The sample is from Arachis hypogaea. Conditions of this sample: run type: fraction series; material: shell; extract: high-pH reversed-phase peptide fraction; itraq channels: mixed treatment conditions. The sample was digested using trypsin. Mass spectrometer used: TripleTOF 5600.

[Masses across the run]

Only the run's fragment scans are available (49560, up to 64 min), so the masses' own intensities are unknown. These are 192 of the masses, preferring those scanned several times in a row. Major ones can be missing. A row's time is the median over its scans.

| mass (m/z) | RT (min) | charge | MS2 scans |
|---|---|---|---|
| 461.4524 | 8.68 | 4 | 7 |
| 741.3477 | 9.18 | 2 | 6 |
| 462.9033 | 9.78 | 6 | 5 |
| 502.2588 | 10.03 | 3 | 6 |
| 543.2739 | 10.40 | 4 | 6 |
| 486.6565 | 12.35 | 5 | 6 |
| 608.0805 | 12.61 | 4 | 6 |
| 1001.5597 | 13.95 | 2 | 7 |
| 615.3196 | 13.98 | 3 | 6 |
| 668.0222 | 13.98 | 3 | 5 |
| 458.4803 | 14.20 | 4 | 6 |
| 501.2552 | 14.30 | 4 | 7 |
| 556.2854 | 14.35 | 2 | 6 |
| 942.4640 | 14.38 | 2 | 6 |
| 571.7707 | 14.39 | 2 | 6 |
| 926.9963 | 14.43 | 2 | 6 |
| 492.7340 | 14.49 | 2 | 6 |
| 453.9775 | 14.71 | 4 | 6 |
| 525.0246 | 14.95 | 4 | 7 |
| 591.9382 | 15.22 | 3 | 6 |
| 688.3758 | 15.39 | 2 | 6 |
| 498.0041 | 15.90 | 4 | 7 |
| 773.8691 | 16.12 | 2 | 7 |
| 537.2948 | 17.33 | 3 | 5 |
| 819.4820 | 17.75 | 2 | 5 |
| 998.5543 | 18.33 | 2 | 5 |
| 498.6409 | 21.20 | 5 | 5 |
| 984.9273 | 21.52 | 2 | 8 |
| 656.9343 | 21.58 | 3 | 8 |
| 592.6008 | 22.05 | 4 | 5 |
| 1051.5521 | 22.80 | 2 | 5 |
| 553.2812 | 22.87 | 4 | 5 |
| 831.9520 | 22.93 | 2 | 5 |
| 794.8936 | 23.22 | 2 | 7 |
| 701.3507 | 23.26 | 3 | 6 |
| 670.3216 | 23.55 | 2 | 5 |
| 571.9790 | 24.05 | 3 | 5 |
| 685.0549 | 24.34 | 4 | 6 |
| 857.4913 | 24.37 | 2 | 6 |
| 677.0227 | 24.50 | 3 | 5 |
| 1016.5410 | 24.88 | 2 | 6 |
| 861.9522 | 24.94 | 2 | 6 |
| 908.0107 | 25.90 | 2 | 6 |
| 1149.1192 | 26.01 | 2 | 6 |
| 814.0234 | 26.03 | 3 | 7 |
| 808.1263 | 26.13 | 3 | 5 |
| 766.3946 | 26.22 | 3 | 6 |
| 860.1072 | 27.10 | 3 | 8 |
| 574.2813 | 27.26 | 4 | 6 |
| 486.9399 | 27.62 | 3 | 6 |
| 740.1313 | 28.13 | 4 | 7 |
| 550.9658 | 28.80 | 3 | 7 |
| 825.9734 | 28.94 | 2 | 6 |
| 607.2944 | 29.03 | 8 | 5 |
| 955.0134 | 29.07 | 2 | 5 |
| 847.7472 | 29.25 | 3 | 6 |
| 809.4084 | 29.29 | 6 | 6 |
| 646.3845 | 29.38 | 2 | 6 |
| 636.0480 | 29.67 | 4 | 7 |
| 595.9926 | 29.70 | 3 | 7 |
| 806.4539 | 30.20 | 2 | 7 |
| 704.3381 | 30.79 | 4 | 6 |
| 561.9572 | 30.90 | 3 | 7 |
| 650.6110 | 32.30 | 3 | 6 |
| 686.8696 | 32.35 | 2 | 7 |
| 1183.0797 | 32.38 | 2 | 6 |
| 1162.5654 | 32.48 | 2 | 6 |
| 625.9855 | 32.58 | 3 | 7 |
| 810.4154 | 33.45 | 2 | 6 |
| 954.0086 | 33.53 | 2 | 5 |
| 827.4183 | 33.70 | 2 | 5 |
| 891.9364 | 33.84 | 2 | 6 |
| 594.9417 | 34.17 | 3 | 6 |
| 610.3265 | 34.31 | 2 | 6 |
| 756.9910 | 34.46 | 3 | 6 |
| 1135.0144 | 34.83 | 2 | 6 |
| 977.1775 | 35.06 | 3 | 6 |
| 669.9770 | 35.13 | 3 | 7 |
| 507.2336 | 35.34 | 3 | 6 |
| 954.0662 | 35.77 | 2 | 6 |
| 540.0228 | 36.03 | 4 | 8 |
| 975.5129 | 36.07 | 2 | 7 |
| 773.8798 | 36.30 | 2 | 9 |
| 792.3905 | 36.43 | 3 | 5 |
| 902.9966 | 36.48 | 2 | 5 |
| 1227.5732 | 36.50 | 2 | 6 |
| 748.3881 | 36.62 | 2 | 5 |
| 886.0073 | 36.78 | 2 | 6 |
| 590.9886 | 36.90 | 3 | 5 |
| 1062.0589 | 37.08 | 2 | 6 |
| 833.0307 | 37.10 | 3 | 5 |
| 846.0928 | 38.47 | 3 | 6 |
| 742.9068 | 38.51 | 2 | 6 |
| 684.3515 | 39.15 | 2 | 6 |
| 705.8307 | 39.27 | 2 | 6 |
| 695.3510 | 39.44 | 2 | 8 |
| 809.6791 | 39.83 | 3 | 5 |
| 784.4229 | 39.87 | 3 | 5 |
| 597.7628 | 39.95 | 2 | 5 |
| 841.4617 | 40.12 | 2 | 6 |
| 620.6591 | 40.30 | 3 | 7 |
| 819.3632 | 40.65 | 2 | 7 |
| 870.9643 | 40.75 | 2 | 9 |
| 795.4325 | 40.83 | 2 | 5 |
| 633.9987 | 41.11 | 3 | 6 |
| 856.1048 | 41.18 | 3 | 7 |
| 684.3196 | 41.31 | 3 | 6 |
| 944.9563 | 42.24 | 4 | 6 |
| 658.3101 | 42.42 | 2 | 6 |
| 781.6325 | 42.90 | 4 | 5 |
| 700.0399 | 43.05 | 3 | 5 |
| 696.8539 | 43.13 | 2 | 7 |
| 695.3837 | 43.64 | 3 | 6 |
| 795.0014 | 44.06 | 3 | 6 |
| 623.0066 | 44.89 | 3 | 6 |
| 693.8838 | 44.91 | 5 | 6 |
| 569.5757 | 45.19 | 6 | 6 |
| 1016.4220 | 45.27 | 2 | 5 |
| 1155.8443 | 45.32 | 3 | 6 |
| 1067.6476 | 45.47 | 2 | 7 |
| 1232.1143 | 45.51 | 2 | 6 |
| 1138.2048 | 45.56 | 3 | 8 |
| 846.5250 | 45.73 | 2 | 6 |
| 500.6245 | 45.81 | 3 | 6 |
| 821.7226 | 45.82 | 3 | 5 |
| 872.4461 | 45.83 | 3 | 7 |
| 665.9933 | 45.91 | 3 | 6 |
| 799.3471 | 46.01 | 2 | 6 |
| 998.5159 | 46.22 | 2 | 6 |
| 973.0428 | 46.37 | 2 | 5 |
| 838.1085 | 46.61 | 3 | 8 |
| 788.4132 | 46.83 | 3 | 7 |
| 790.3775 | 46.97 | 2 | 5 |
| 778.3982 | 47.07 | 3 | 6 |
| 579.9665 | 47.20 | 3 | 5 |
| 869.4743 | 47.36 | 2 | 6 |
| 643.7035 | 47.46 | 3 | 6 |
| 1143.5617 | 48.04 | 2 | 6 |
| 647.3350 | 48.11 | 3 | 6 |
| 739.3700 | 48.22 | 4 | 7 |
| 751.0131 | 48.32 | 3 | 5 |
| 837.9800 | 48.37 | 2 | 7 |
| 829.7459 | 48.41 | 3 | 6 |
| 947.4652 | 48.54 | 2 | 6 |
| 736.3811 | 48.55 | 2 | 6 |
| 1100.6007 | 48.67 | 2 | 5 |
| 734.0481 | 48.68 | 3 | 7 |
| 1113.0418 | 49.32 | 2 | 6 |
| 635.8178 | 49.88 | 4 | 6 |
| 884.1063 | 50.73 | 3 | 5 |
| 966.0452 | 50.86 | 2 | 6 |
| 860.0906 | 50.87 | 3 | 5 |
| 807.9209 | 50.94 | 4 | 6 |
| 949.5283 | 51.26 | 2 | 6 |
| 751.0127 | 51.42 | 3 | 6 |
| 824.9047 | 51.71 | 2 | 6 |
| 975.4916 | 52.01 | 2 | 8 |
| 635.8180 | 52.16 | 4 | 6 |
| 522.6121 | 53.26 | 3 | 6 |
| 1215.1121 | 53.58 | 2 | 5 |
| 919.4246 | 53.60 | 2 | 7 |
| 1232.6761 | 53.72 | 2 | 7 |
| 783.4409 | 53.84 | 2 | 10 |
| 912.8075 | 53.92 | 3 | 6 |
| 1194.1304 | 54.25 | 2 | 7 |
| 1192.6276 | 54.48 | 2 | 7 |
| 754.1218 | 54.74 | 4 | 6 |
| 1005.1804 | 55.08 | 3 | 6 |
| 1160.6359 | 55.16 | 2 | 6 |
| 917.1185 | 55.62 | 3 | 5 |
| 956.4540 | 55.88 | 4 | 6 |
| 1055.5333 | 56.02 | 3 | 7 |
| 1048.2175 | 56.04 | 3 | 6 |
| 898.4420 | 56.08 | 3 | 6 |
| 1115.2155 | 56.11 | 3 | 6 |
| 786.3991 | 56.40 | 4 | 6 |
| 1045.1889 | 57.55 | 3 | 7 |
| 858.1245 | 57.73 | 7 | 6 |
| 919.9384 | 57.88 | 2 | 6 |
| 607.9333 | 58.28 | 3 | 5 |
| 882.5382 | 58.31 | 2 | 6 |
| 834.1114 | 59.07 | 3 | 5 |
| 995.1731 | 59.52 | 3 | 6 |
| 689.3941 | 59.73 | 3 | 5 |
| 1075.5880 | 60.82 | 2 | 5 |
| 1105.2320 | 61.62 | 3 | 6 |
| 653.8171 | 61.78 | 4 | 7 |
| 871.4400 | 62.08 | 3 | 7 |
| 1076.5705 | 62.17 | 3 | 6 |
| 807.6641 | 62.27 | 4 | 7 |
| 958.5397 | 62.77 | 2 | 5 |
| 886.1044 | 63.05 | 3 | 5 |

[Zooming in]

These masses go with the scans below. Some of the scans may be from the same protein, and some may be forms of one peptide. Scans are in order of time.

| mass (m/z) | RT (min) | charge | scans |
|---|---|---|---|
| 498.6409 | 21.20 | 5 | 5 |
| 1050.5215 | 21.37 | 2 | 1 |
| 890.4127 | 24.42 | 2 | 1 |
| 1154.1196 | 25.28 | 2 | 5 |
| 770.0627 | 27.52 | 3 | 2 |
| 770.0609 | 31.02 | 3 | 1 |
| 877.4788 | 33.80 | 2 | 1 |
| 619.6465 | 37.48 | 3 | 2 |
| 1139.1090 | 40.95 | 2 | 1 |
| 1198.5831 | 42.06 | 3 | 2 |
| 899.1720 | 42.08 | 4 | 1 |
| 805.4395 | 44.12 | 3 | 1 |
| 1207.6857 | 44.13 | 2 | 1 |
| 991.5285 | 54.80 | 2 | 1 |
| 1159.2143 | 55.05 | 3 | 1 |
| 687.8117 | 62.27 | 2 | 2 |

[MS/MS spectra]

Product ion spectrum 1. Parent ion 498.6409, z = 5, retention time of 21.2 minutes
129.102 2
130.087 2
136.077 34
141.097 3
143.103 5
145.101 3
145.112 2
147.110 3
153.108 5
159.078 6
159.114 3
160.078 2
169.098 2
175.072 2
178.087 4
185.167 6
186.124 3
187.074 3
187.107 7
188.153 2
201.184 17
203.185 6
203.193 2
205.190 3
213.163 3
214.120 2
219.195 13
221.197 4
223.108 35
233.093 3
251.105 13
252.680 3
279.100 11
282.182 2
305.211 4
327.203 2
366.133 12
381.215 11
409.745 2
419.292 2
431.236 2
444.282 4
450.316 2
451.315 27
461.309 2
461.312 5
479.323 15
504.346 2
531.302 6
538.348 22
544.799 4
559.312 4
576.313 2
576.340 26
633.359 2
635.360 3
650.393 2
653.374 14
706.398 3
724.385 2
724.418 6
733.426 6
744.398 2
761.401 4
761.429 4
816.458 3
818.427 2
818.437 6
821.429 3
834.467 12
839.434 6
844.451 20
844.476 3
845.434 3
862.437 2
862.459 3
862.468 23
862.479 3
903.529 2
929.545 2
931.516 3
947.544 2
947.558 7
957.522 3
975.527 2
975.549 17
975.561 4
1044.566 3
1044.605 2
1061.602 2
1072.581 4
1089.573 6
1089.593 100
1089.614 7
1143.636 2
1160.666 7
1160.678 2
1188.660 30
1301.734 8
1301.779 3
Top candidate: unassigned

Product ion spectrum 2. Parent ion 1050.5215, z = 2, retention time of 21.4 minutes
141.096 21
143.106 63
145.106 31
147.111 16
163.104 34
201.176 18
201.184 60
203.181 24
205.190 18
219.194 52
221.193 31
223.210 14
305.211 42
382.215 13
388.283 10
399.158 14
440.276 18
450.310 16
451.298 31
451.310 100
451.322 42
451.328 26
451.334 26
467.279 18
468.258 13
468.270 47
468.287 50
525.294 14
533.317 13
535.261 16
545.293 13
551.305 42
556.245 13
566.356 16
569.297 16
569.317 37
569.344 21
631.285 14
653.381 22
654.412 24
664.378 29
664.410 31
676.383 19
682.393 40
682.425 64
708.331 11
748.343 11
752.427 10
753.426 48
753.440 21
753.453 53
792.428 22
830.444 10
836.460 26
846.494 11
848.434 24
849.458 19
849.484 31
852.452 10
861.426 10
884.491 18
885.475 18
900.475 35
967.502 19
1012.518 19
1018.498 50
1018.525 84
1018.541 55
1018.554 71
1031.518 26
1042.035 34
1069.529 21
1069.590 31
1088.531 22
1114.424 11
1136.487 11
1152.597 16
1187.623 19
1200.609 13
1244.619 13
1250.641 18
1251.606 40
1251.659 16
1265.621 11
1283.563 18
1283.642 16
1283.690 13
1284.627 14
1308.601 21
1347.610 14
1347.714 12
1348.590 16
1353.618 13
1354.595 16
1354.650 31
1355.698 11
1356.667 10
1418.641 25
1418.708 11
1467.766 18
Top candidate: (+304.21)-YTIAM(+15.99)MGYGPEDK(+304.21)
Estimated confidence: fairly confident, 90%
Alternatives: (+304.21)-YTIAMM(+15.99)GYGPEDK(+304.21), doubtful, 10%
Ion assignments for the leading candidate: {"305.211": "intact tag", "440.276": "a1", "451.322": "y1", "468.270": "b1", "535.261": "y7^2+", "551.305": "b2-18", "566.356": "y2", "569.317": "b2", "654.412": "a3", "664.410": "b3-18", "682.393": "b3", "753.440": "b4", "792.428": "y4", "849.458": "y5", "900.475": "b5", "967.502": "b6-64", "1012.518": "y6", "1018.525": "precursor-64^2+", "1031.518": "b6", "1042.035": "precursor-17^2+", "1069.529": "y7", "1088.531": "b7", "1200.609": "y8", "1244.619": "b9-64", "1251.606": "b8", "1308.601": "b9", "1347.610": "y9", "1354.650": "y10-64", "1418.641": "y10"}

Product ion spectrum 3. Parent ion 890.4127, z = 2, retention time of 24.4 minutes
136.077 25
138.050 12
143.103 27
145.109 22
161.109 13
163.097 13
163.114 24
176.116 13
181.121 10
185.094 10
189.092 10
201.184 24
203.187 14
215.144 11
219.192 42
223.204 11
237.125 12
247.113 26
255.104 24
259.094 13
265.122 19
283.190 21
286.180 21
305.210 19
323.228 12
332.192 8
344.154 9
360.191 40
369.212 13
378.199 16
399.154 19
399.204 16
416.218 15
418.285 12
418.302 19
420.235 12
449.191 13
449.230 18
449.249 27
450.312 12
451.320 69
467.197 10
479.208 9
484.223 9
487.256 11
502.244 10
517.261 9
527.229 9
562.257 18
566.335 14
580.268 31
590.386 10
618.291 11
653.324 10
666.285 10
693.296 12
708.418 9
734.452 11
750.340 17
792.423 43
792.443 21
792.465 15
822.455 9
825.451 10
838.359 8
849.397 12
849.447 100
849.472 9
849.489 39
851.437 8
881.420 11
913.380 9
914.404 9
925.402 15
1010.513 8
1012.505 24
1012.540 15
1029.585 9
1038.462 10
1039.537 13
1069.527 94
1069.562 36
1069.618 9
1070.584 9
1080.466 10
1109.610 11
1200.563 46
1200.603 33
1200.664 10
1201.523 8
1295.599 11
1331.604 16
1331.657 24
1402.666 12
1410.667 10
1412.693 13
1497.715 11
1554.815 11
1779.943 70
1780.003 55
Against scan 2, this peptide measures about 320.22 Da lighter. Shared peaks include scan 2's y1, y4, y5, y6 and y8. Moved by the same mass: that scan's b5 to 580.268.
Top candidate: YTIAMMGYGPEDK(+304.21)
Estimated confidence: confident, 99%
Ion assignments: {"136.077": "imm(Y)", "237.125": "a2", "247.113": "b2-18", "265.122": "b2", "286.180": "int TIA", "305.210": "intact tag", "360.191": "b3-18", "378.199": "b3", "399.154": "int GPED", "449.230": "b4", "451.320": "y1", "562.257": "b5-18", "566.335": "y2", "580.268": "b5", "693.296": "b6-18", "750.340": "b7-18", "792.443": "y4", "849.472": "y5", "881.420": "precursor-18^2+", "913.380": "b8-18", "1012.540": "y6", "1069.562": "y7", "1200.603": "y8", "1331.604": "y9", "1402.666": "y10", "1497.715": "y11-18"}

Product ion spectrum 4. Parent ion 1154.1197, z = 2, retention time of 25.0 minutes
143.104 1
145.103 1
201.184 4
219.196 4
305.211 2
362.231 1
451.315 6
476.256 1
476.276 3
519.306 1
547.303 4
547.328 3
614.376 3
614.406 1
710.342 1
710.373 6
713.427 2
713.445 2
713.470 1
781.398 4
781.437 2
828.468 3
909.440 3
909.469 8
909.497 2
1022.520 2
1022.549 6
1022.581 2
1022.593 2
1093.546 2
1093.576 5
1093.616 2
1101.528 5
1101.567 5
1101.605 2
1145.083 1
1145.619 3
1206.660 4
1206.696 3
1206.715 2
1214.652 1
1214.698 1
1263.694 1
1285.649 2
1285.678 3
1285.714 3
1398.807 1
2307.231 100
Top candidate: (+304.21)-GNAYAQIAIGTDDVYK(+304.21)
Estimated confidence: confident, 99%
Ion assignments: {"305.211": "intact tag", "362.231": "b1", "451.315": "y1", "476.276": "b2", "519.306": "a3", "547.303": "b3", "614.376": "y2", "710.373": "b4", "713.445": "y3", "781.398": "b5", "828.468": "y4", "909.469": "b6", "1022.549": "b7", "1093.576": "b8", "1101.567": "y7", "1145.619": "precursor-17^2+", "1206.660": "b9", "1214.652": "y8", "1263.694": "b10", "1285.678": "y9", "2307.231": "precursor"}

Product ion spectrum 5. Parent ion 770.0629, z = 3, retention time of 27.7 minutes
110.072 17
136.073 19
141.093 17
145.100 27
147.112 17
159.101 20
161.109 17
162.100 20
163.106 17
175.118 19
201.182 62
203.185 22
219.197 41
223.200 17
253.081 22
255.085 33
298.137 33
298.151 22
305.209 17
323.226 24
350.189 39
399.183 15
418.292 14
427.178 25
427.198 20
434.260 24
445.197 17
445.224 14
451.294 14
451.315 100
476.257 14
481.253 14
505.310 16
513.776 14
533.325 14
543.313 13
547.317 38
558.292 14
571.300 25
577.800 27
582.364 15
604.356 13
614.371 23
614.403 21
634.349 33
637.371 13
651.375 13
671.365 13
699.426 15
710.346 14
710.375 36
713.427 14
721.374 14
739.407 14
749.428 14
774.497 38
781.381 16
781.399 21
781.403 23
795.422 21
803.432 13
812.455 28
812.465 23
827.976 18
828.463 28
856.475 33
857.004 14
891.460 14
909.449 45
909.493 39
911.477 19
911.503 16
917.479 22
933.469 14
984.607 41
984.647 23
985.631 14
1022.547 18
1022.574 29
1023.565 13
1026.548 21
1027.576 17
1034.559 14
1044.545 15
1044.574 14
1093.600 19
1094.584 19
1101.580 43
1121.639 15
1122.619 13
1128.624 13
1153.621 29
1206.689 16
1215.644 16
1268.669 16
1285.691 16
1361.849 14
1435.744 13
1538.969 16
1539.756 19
Top candidate: (+304.21)-GNAYAQIAIGTDDVYK(+304.21) as its M+1 isotope
Estimated confidence: fairly confident, 90%
Ion assignments: {"136.073": "imm(Y)", "305.209": "intact tag", "451.315": "y1", "513.776": "y6-18^2+", "547.317": "b3", "614.371": "y2", "634.349": "y9-18^2+", "710.375": "b4", "713.427": "y3", "781.403": "b5", "828.463": "y4", "891.460": "b6-18", "909.493": "b6", "1022.547": "b7", "1023.565": "b7 13C", "1026.548": "y6-18", "1044.545": "y6", "1093.600": "b8", "1101.580": "y7", "1206.689": "b9", "1268.669": "y9-17", "1285.691": "y9"}

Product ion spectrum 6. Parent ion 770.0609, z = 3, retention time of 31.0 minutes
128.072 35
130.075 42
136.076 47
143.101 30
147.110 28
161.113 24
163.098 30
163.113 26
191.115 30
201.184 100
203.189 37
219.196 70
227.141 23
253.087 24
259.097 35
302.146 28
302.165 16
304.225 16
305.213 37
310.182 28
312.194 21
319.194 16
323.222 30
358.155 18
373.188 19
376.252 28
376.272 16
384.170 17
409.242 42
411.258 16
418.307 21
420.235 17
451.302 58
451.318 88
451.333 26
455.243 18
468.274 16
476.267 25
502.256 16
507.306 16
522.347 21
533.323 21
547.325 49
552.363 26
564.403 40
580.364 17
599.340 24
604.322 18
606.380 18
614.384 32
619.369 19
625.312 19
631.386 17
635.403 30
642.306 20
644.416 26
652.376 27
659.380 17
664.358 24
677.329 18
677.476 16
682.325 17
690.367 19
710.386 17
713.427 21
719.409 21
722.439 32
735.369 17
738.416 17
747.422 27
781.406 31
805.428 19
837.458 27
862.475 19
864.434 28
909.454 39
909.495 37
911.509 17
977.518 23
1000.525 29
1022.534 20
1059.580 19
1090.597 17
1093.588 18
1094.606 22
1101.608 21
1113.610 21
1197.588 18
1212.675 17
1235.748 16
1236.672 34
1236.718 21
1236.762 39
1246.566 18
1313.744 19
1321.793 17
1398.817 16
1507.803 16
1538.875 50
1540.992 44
Top candidate: (+304.21)-GNAYAQIAIGTDDVYK(+304.21) as its M+1 isotope
Estimated confidence: fairly confident, 90%
Ion assignments: {"136.076": "imm(Y)", "305.213": "intact tag", "451.318": "y1", "476.267": "b2", "547.325": "b3", "599.340": "y8-17^2+", "614.384": "y2", "710.386": "b4", "713.427": "y3", "781.406": "b5", "909.454": "b6", "1022.534": "b7", "1093.588": "b8", "1094.606": "b8 13C", "1101.608": "y7", "1197.588": "y8-17", "1398.817": "y10"}

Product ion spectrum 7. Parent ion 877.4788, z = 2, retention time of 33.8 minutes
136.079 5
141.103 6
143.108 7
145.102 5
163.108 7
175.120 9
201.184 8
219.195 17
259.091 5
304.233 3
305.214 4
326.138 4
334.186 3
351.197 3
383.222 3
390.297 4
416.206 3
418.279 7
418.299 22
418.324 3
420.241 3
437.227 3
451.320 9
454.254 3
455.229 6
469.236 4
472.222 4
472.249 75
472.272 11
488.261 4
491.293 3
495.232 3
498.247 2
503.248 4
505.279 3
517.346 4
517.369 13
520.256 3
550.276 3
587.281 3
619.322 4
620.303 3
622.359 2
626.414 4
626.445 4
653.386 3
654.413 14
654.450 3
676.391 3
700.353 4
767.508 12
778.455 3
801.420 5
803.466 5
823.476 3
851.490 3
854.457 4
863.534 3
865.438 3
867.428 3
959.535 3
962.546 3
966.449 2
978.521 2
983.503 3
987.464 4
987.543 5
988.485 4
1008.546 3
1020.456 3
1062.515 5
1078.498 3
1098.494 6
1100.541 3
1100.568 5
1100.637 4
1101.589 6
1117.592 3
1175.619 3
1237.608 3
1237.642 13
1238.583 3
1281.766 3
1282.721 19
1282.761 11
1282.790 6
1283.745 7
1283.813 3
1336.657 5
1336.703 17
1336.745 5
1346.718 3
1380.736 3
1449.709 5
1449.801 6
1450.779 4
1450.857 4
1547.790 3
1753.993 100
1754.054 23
Top candidate: (+304.21)-LVHLWTLDPAER
Estimated confidence: confident, 99%
Ion assignments: {"175.120": "y1", "305.214": "intact tag", "390.297": "a1", "418.299": "b1", "437.227": "int HLW", "454.254": "y4-18", "455.229": "y4-17", "472.249": "y4", "517.369": "b2", "587.281": "y5", "619.322": "y10^2+", "626.414": "a3", "654.413": "b3", "700.353": "y6", "767.508": "b4", "801.420": "y7", "987.464": "y8", "1100.568": "y9", "1101.589": "y9 13C", "1237.642": "y10", "1282.761": "b8", "1283.745": "b8 13C", "1336.703": "y11", "1450.857": "b10", "1753.993": "precursor"}

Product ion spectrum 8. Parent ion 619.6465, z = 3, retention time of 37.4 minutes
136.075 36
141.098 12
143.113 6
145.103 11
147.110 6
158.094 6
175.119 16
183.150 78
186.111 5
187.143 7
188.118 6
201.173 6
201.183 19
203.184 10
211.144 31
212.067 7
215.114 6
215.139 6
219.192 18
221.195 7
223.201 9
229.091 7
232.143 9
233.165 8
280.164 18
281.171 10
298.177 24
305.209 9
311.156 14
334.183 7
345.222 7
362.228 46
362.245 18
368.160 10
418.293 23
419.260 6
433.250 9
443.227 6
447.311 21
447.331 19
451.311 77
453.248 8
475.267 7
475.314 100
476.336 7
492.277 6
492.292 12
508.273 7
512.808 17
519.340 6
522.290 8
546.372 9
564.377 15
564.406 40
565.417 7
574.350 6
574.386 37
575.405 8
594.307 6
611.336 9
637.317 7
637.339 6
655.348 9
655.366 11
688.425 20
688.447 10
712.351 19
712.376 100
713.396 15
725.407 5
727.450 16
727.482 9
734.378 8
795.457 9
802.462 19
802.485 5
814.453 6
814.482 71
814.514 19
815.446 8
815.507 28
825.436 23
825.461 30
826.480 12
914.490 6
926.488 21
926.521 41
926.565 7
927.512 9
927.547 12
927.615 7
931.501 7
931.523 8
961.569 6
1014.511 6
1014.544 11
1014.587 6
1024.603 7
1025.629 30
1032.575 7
Top candidate: unidentified

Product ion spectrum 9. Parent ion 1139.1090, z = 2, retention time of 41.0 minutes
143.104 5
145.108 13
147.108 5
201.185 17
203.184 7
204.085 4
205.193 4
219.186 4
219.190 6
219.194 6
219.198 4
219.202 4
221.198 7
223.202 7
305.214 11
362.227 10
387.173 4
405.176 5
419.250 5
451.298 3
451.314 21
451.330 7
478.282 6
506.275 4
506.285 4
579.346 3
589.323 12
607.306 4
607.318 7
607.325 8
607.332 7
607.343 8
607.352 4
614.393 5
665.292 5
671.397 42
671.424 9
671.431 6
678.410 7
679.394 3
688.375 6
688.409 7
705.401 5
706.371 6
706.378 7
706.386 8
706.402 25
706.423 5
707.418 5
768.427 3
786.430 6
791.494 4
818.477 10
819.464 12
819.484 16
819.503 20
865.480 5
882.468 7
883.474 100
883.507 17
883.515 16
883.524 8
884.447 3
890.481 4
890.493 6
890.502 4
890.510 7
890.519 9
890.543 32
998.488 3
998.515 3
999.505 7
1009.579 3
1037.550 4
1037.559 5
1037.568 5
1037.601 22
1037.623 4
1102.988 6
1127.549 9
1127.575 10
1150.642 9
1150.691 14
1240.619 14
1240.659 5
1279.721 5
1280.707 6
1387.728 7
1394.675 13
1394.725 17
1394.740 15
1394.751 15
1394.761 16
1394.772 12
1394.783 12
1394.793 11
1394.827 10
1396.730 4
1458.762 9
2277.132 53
Top candidate: (+304.21)-GGSTVIAFIEDPDGYK(+304.21)
Estimated confidence: confident, 99%
Ion assignments: {"305.214": "intact tag", "362.227": "b1", "419.250": "b2", "451.314": "y1", "478.282": "a3", "506.285": "b3", "579.346": "a4", "589.323": "b4-18", "607.332": "b4", "614.393": "y2", "671.397": "y3", "678.410": "a5", "688.409": "b5-18", "706.402": "b5", "768.427": "y4-18", "786.430": "y4", "791.494": "a6", "819.484": "b6", "865.480": "y5-18", "883.474": "y5", "890.519": "b7", "998.515": "y6", "1037.601": "b8", "1127.549": "y7", "1150.691": "b9", "1240.619": "y8", "1279.721": "b10", "1280.707": "b10 13C", "1387.728": "y9", "1394.751": "b11", "1458.762": "y10"}

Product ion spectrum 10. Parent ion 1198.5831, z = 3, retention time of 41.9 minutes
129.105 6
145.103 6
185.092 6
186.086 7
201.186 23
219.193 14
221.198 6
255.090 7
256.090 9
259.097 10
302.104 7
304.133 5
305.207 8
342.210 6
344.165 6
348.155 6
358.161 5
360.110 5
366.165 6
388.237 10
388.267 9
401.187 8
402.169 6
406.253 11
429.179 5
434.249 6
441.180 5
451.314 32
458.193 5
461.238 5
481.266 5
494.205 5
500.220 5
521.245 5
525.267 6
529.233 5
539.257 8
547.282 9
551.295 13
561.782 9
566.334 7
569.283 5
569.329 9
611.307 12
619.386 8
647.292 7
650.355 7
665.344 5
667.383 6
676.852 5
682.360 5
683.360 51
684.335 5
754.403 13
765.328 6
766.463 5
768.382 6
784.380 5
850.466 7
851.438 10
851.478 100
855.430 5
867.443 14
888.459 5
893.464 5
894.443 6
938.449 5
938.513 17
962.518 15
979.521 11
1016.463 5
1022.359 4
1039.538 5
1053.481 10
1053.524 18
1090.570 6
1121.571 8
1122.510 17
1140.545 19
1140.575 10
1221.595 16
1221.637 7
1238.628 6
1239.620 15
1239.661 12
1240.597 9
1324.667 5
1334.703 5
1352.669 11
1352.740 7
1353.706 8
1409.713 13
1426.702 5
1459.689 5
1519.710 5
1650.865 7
Top candidate: (+304.21)-TYNPSADSVIGQLASSMDEDTQQPSTDK(+304.21)
Estimated confidence: confident, 99%
Ion assignments: {"185.092": "int PS", "186.086": "int GQ", "305.207": "intact tag", "406.253": "b1", "451.314": "y1", "458.193": "int PSADS", "481.266": "y6-18^2+", "551.295": "b2-18", "566.334": "y2", "569.329": "b2", "650.355": "y3-17", "665.344": "b3-18", "667.383": "y3", "683.360": "b3", "754.403": "y4", "784.380": "y11^2+", "851.478": "y5", "867.443": "b5", "938.513": "b6", "962.518": "y6-17", "979.521": "y6", "1053.524": "b7", "1090.570": "y7-17", "1121.571": "y18^2+", "1122.510": "b8-18", "1140.545": "b8", "1221.595": "b9-18", "1239.620": "b9", "1334.703": "b10-18", "1352.669": "b10", "1409.713": "b11", "1519.710": "b12-18", "1650.865": "b13"}

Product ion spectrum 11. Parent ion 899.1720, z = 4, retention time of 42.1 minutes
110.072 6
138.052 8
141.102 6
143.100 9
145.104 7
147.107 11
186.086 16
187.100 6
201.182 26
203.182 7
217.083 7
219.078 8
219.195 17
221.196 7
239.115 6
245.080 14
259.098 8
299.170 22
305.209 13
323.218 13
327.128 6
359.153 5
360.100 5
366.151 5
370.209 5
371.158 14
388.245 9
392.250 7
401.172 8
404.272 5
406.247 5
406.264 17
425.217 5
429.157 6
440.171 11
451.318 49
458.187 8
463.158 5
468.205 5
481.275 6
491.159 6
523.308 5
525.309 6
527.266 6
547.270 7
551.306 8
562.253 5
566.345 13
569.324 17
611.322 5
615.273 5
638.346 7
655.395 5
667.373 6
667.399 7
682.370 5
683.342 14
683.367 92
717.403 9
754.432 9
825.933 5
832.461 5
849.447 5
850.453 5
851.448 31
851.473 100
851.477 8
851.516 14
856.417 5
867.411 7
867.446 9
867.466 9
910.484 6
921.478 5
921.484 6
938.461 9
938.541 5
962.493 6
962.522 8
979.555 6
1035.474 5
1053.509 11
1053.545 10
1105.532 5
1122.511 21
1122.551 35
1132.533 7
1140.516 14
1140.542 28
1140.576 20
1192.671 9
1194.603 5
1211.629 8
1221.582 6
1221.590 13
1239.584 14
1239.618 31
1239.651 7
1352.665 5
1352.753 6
Same neutral mass as scan 10, in a different charge state and at about the same time. The peaks in common include scan 10's b7, b8, b9, b10, y1, y2, y3 and y5.
Top candidate: (+304.21)-TYNPSADSVIGQLASSMDEDTQQPSTDK(+304.21)
Estimated confidence: confident, 99%
Ion assignments: {"299.170": "int IGQ", "305.209": "intact tag", "360.100": "int DED", "370.209": "int GQLA", "371.158": "int PSAD", "401.172": "int PSTD", "406.264": "b1", "451.318": "y1", "458.187": "int PSADS", "481.275": "y6-18^2+", "551.306": "b2-18", "566.345": "y2", "569.324": "b2", "655.395": "a3", "667.399": "y3", "683.367": "b3", "754.432": "y4", "849.447": "b5-18", "850.453": "b5-17", "851.477": "y5", "867.446": "b5", "910.484": "a6", "921.478": "b6-17", "938.461": "b6", "962.522": "y6-17", "979.555": "y6", "1035.474": "b7-18", "1053.509": "b7", "1122.551": "b8-18", "1140.542": "b8", "1211.629": "a9", "1221.590": "b9-18", "1239.618": "b9", "1352.665": "b10"}

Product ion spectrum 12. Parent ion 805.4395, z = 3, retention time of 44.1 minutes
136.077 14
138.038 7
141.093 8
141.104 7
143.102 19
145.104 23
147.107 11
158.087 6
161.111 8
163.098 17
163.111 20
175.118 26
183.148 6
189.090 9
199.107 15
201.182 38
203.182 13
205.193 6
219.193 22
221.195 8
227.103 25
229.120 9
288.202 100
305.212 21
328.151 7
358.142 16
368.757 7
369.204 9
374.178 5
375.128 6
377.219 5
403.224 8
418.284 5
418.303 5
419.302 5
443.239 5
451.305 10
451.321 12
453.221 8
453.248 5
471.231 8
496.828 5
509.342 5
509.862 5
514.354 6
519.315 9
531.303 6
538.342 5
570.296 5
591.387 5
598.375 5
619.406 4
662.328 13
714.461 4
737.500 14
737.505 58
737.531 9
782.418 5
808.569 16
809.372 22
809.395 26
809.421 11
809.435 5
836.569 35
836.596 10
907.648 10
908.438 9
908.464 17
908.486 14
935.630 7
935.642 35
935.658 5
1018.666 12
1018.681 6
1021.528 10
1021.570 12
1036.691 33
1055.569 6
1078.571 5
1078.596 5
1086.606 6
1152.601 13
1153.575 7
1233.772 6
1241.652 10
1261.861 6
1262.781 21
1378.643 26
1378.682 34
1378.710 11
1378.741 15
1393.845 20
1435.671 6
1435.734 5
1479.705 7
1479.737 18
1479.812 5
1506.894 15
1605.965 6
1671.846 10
Top candidate: (+304.21)-K(+304.21)VVTPEMLVFMQDLR
Estimated confidence: confident, 99%
Ion assignments: {"158.087": "y1-17", "175.118": "y1", "199.107": "int TP", "227.103": "int PE", "229.120": "int DL", "288.202": "y2", "305.212": "intact tag", "328.151": "int TPE", "358.142": "int PEM", "374.178": "int EML", "375.128": "int MQD", "403.224": "y3", "471.231": "int PEML", "509.862": "b4-18^2+", "531.303": "y4", "570.296": "int PEMLV", "662.328": "y5", "737.505": "b1", "808.569": "a2", "809.395": "y6", "836.569": "b2", "907.648": "a3", "908.464": "y7", "935.642": "b3", "1018.681": "b4-18", "1021.570": "y8", "1036.691": "b4", "1055.569": "b13-17^2+", "1152.601": "y9", "1262.781": "b6", "1378.682": "y11", "1393.845": "b7", "1479.737": "y12", "1506.894": "b8", "1605.965": "b9"}

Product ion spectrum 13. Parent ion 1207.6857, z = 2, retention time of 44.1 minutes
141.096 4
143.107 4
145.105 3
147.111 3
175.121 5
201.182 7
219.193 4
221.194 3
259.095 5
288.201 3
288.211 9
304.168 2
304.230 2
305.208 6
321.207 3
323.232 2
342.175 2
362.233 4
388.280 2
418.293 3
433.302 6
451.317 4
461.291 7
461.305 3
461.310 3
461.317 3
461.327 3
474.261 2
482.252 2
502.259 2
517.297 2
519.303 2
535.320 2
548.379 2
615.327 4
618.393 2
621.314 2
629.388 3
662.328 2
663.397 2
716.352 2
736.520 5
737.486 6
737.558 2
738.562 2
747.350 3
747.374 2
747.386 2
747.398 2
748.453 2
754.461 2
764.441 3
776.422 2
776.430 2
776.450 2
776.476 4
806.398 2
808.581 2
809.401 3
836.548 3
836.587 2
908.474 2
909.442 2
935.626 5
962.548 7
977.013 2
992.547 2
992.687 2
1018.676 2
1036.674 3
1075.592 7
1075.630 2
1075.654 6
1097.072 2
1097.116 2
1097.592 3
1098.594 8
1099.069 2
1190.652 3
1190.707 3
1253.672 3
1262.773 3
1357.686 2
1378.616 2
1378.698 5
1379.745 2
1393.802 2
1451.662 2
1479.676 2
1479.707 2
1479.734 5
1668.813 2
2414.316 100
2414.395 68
The same neutral mass as scan 12, at another charge and at about the same time. Recurring here: that scan's b6, y1, y2, y5, y6, y7, y11 and y12.
Top candidate: (+304.21)-K(+304.21)VVTPEMLVFMQDLR
Estimated confidence: fairly confident, 90%
Ion assignments: {"175.121": "y1", "288.201": "y2", "305.208": "intact tag", "502.259": "y8-18^2+", "662.328": "y5", "737.486": "b1", "808.581": "a2", "809.401": "y6", "836.587": "b2", "908.474": "y7", "935.626": "b3", "1018.676": "b4-18", "1036.674": "b4", "1262.773": "b6", "1378.698": "y11", "1393.802": "b7", "1479.734": "y12", "2414.395": "precursor"}

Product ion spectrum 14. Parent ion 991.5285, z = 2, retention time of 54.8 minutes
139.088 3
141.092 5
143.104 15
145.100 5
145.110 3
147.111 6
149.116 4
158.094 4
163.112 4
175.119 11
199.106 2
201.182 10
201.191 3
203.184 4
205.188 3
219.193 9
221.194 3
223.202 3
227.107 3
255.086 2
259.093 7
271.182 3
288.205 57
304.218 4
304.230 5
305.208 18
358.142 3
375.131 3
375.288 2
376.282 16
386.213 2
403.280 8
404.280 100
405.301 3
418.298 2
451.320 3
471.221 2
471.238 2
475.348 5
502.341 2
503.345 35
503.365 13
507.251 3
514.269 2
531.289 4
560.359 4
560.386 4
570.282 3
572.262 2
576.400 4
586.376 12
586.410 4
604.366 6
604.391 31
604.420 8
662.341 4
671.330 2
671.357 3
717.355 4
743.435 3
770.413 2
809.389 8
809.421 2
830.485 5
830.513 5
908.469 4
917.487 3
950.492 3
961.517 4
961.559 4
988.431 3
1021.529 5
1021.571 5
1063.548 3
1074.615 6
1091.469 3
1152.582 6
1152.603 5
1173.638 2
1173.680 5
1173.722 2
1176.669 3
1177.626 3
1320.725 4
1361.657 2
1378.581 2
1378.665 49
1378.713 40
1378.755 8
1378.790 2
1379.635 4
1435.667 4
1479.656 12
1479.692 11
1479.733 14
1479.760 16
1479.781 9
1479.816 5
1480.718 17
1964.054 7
Compared with scan 12, this peptide measures about 432.25 Da lighter. Recurring here: that scan's y2, y4, y5, y6, y7, y9, y11 and y12.
Top candidate: (+304.21)-VVTPEMLVFMQDLR
Estimated confidence: confident, 99%
Ion assignments: {"158.094": "y1-17", "175.119": "y1", "199.106": "int TP", "271.182": "y2-17", "288.205": "y2", "305.208": "intact tag", "358.142": "int PEM", "375.131": "int MQD", "376.282": "a1", "386.213": "y3-17", "404.280": "b1", "471.221": "int PEML", "475.348": "a2", "503.345": "b2", "514.269": "y4-17", "531.289": "y4", "576.400": "a3", "586.376": "b3-18", "604.391": "b3", "662.341": "y5", "717.355": "int PEMLVF", "809.389": "y6", "830.485": "b5", "908.469": "y7", "961.517": "b6", "1021.529": "y8", "1074.615": "b7", "1152.582": "y9", "1173.680": "b8", "1320.725": "b9", "1361.657": "y11-17", "1378.665": "y11", "1479.733": "y12"}

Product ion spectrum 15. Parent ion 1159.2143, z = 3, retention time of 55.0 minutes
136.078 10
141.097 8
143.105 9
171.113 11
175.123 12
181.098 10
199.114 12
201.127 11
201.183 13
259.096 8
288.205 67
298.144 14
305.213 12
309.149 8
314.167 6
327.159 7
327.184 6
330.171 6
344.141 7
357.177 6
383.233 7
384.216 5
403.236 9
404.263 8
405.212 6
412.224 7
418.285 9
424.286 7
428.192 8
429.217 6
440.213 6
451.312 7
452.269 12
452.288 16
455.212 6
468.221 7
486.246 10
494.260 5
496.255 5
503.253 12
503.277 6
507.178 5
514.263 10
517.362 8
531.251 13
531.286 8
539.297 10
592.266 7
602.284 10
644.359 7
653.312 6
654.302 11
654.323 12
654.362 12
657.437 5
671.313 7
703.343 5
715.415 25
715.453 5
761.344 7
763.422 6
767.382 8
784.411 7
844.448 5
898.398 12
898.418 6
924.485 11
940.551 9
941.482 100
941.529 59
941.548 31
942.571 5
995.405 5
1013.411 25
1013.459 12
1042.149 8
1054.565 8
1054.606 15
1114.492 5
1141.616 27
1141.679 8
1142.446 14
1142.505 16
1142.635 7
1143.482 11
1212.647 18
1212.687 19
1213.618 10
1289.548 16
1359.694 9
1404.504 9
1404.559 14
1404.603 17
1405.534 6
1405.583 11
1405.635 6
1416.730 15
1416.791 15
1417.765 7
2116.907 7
Top candidate: (+304.21)-FSDEDDEFDLDTPTQGFASIPEAIQDIR
Estimated confidence: confident, 99%
Ion assignments: {"175.123": "y1", "288.205": "y2", "298.144": "int PEA", "305.213": "intact tag", "309.149": "int PTQ-18", "314.167": "y5-17^2+", "327.159": "int PTQ", "344.141": "int DLD", "357.177": "int IQD", "403.236": "y3", "424.286": "a1", "452.288": "b1", "507.178": "int DDEF", "514.263": "y4-17", "531.251": "int PTQGF", "531.286": "y4", "539.297": "b2", "602.284": "int PTQGFA", "644.359": "y5", "654.302": "int PEAIQD", "654.323": "b3", "715.415": "y6", "844.448": "y7", "898.418": "b5", "924.485": "y8-17", "941.482": "y8", "995.405": "b6-18", "1013.459": "b6", "1054.606": "y9", "1114.492": "a7", "1141.616": "y10", "1142.505": "b7", "1212.647": "y11", "1289.548": "b8", "1359.694": "y12", "1404.559": "b9", "1405.583": "b9 13C", "1416.730": "y13", "2116.907": "b16"}

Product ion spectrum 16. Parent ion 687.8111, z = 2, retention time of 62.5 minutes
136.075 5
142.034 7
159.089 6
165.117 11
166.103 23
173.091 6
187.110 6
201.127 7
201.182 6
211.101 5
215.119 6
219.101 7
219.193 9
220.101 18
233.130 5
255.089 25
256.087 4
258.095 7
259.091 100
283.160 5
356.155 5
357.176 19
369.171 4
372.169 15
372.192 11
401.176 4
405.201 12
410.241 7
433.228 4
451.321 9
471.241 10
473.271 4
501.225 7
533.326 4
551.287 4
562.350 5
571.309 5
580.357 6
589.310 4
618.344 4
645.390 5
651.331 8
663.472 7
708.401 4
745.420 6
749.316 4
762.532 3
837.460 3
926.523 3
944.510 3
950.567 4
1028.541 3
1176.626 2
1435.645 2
Top candidate: no reliable match

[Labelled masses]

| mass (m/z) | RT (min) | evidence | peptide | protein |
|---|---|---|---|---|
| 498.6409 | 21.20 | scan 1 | unknown | - |
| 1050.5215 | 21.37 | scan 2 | (+304.21)-YTIAM(+15.99)MGYGPEDK(+304.21) (site uncertain) | lactoylglutathione lyase (A0A445DY22) |
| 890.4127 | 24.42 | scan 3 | YTIAMMGYGPEDK(+304.21) | lactoylglutathione lyase (A0A445DY22) |
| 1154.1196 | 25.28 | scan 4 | (+304.21)-GNAYAQIAIGTDDVYK(+304.21) | lactoylglutathione lyase (A0A445DY22) |
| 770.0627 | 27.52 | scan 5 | (+304.21)-GNAYAQIAIGTDDVYK(+304.21) as its M+1 isotope | lactoylglutathione lyase (A0A445DY22) |
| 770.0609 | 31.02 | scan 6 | (+304.21)-GNAYAQIAIGTDDVYK(+304.21) as its M+1 isotope | lactoylglutathione lyase (A0A445DY22) |
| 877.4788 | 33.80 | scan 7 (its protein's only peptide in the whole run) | (+304.21)-LVHLWTLDPAER | Annexin (A0A445CDT0) (rests on one peptide) |
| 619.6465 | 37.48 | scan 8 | unknown | - |
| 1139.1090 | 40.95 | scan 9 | (+304.21)-GGSTVIAFIEDPDGYK(+304.21) | lactoylglutathione lyase (A0A445DY22) |
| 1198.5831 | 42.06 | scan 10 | (+304.21)-TYNPSADSVIGQLASSMDEDTQQPSTDK(+304.21) | Nop domain-containing protein (A0A445E2V1) |
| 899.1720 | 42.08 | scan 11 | (+304.21)-TYNPSADSVIGQLASSMDEDTQQPSTDK(+304.21) | Nop domain-containing protein (A0A445E2V1) |
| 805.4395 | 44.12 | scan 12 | (+304.21)-K(+304.21)VVTPEMLVFMQDLR | Phosphomannomutase (A0A445A504) |
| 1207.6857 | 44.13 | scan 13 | (+304.21)-K(+304.21)VVTPEMLVFMQDLR | Phosphomannomutase (A0A445A504) |
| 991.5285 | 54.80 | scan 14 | (+304.21)-VVTPEMLVFMQDLR | Phosphomannomutase (A0A445A504) |
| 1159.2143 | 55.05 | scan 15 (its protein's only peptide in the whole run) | (+304.21)-FSDEDDEFDLDTPTQGFASIPEAIQDIR | GTP cyclohydrolase II (A0A444ZB79) (rests on one peptide) |
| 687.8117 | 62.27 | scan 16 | unknown | - |

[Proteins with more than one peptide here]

- Scans 2, 3, 4, 5, 6 and 9: 3 peptides of lactoylglutathione lyase (Ahy_A03g014445, A0A445DY22). These scans cover residues 208-223, 272-284 and 302-317 of its 367 residues.
- Scans 12, 13 and 14: 2 peptides of Phosphomannomutase (Ahy_B03g066808, A0A445A504). These scans cover residues 23-37 of its 247 residues.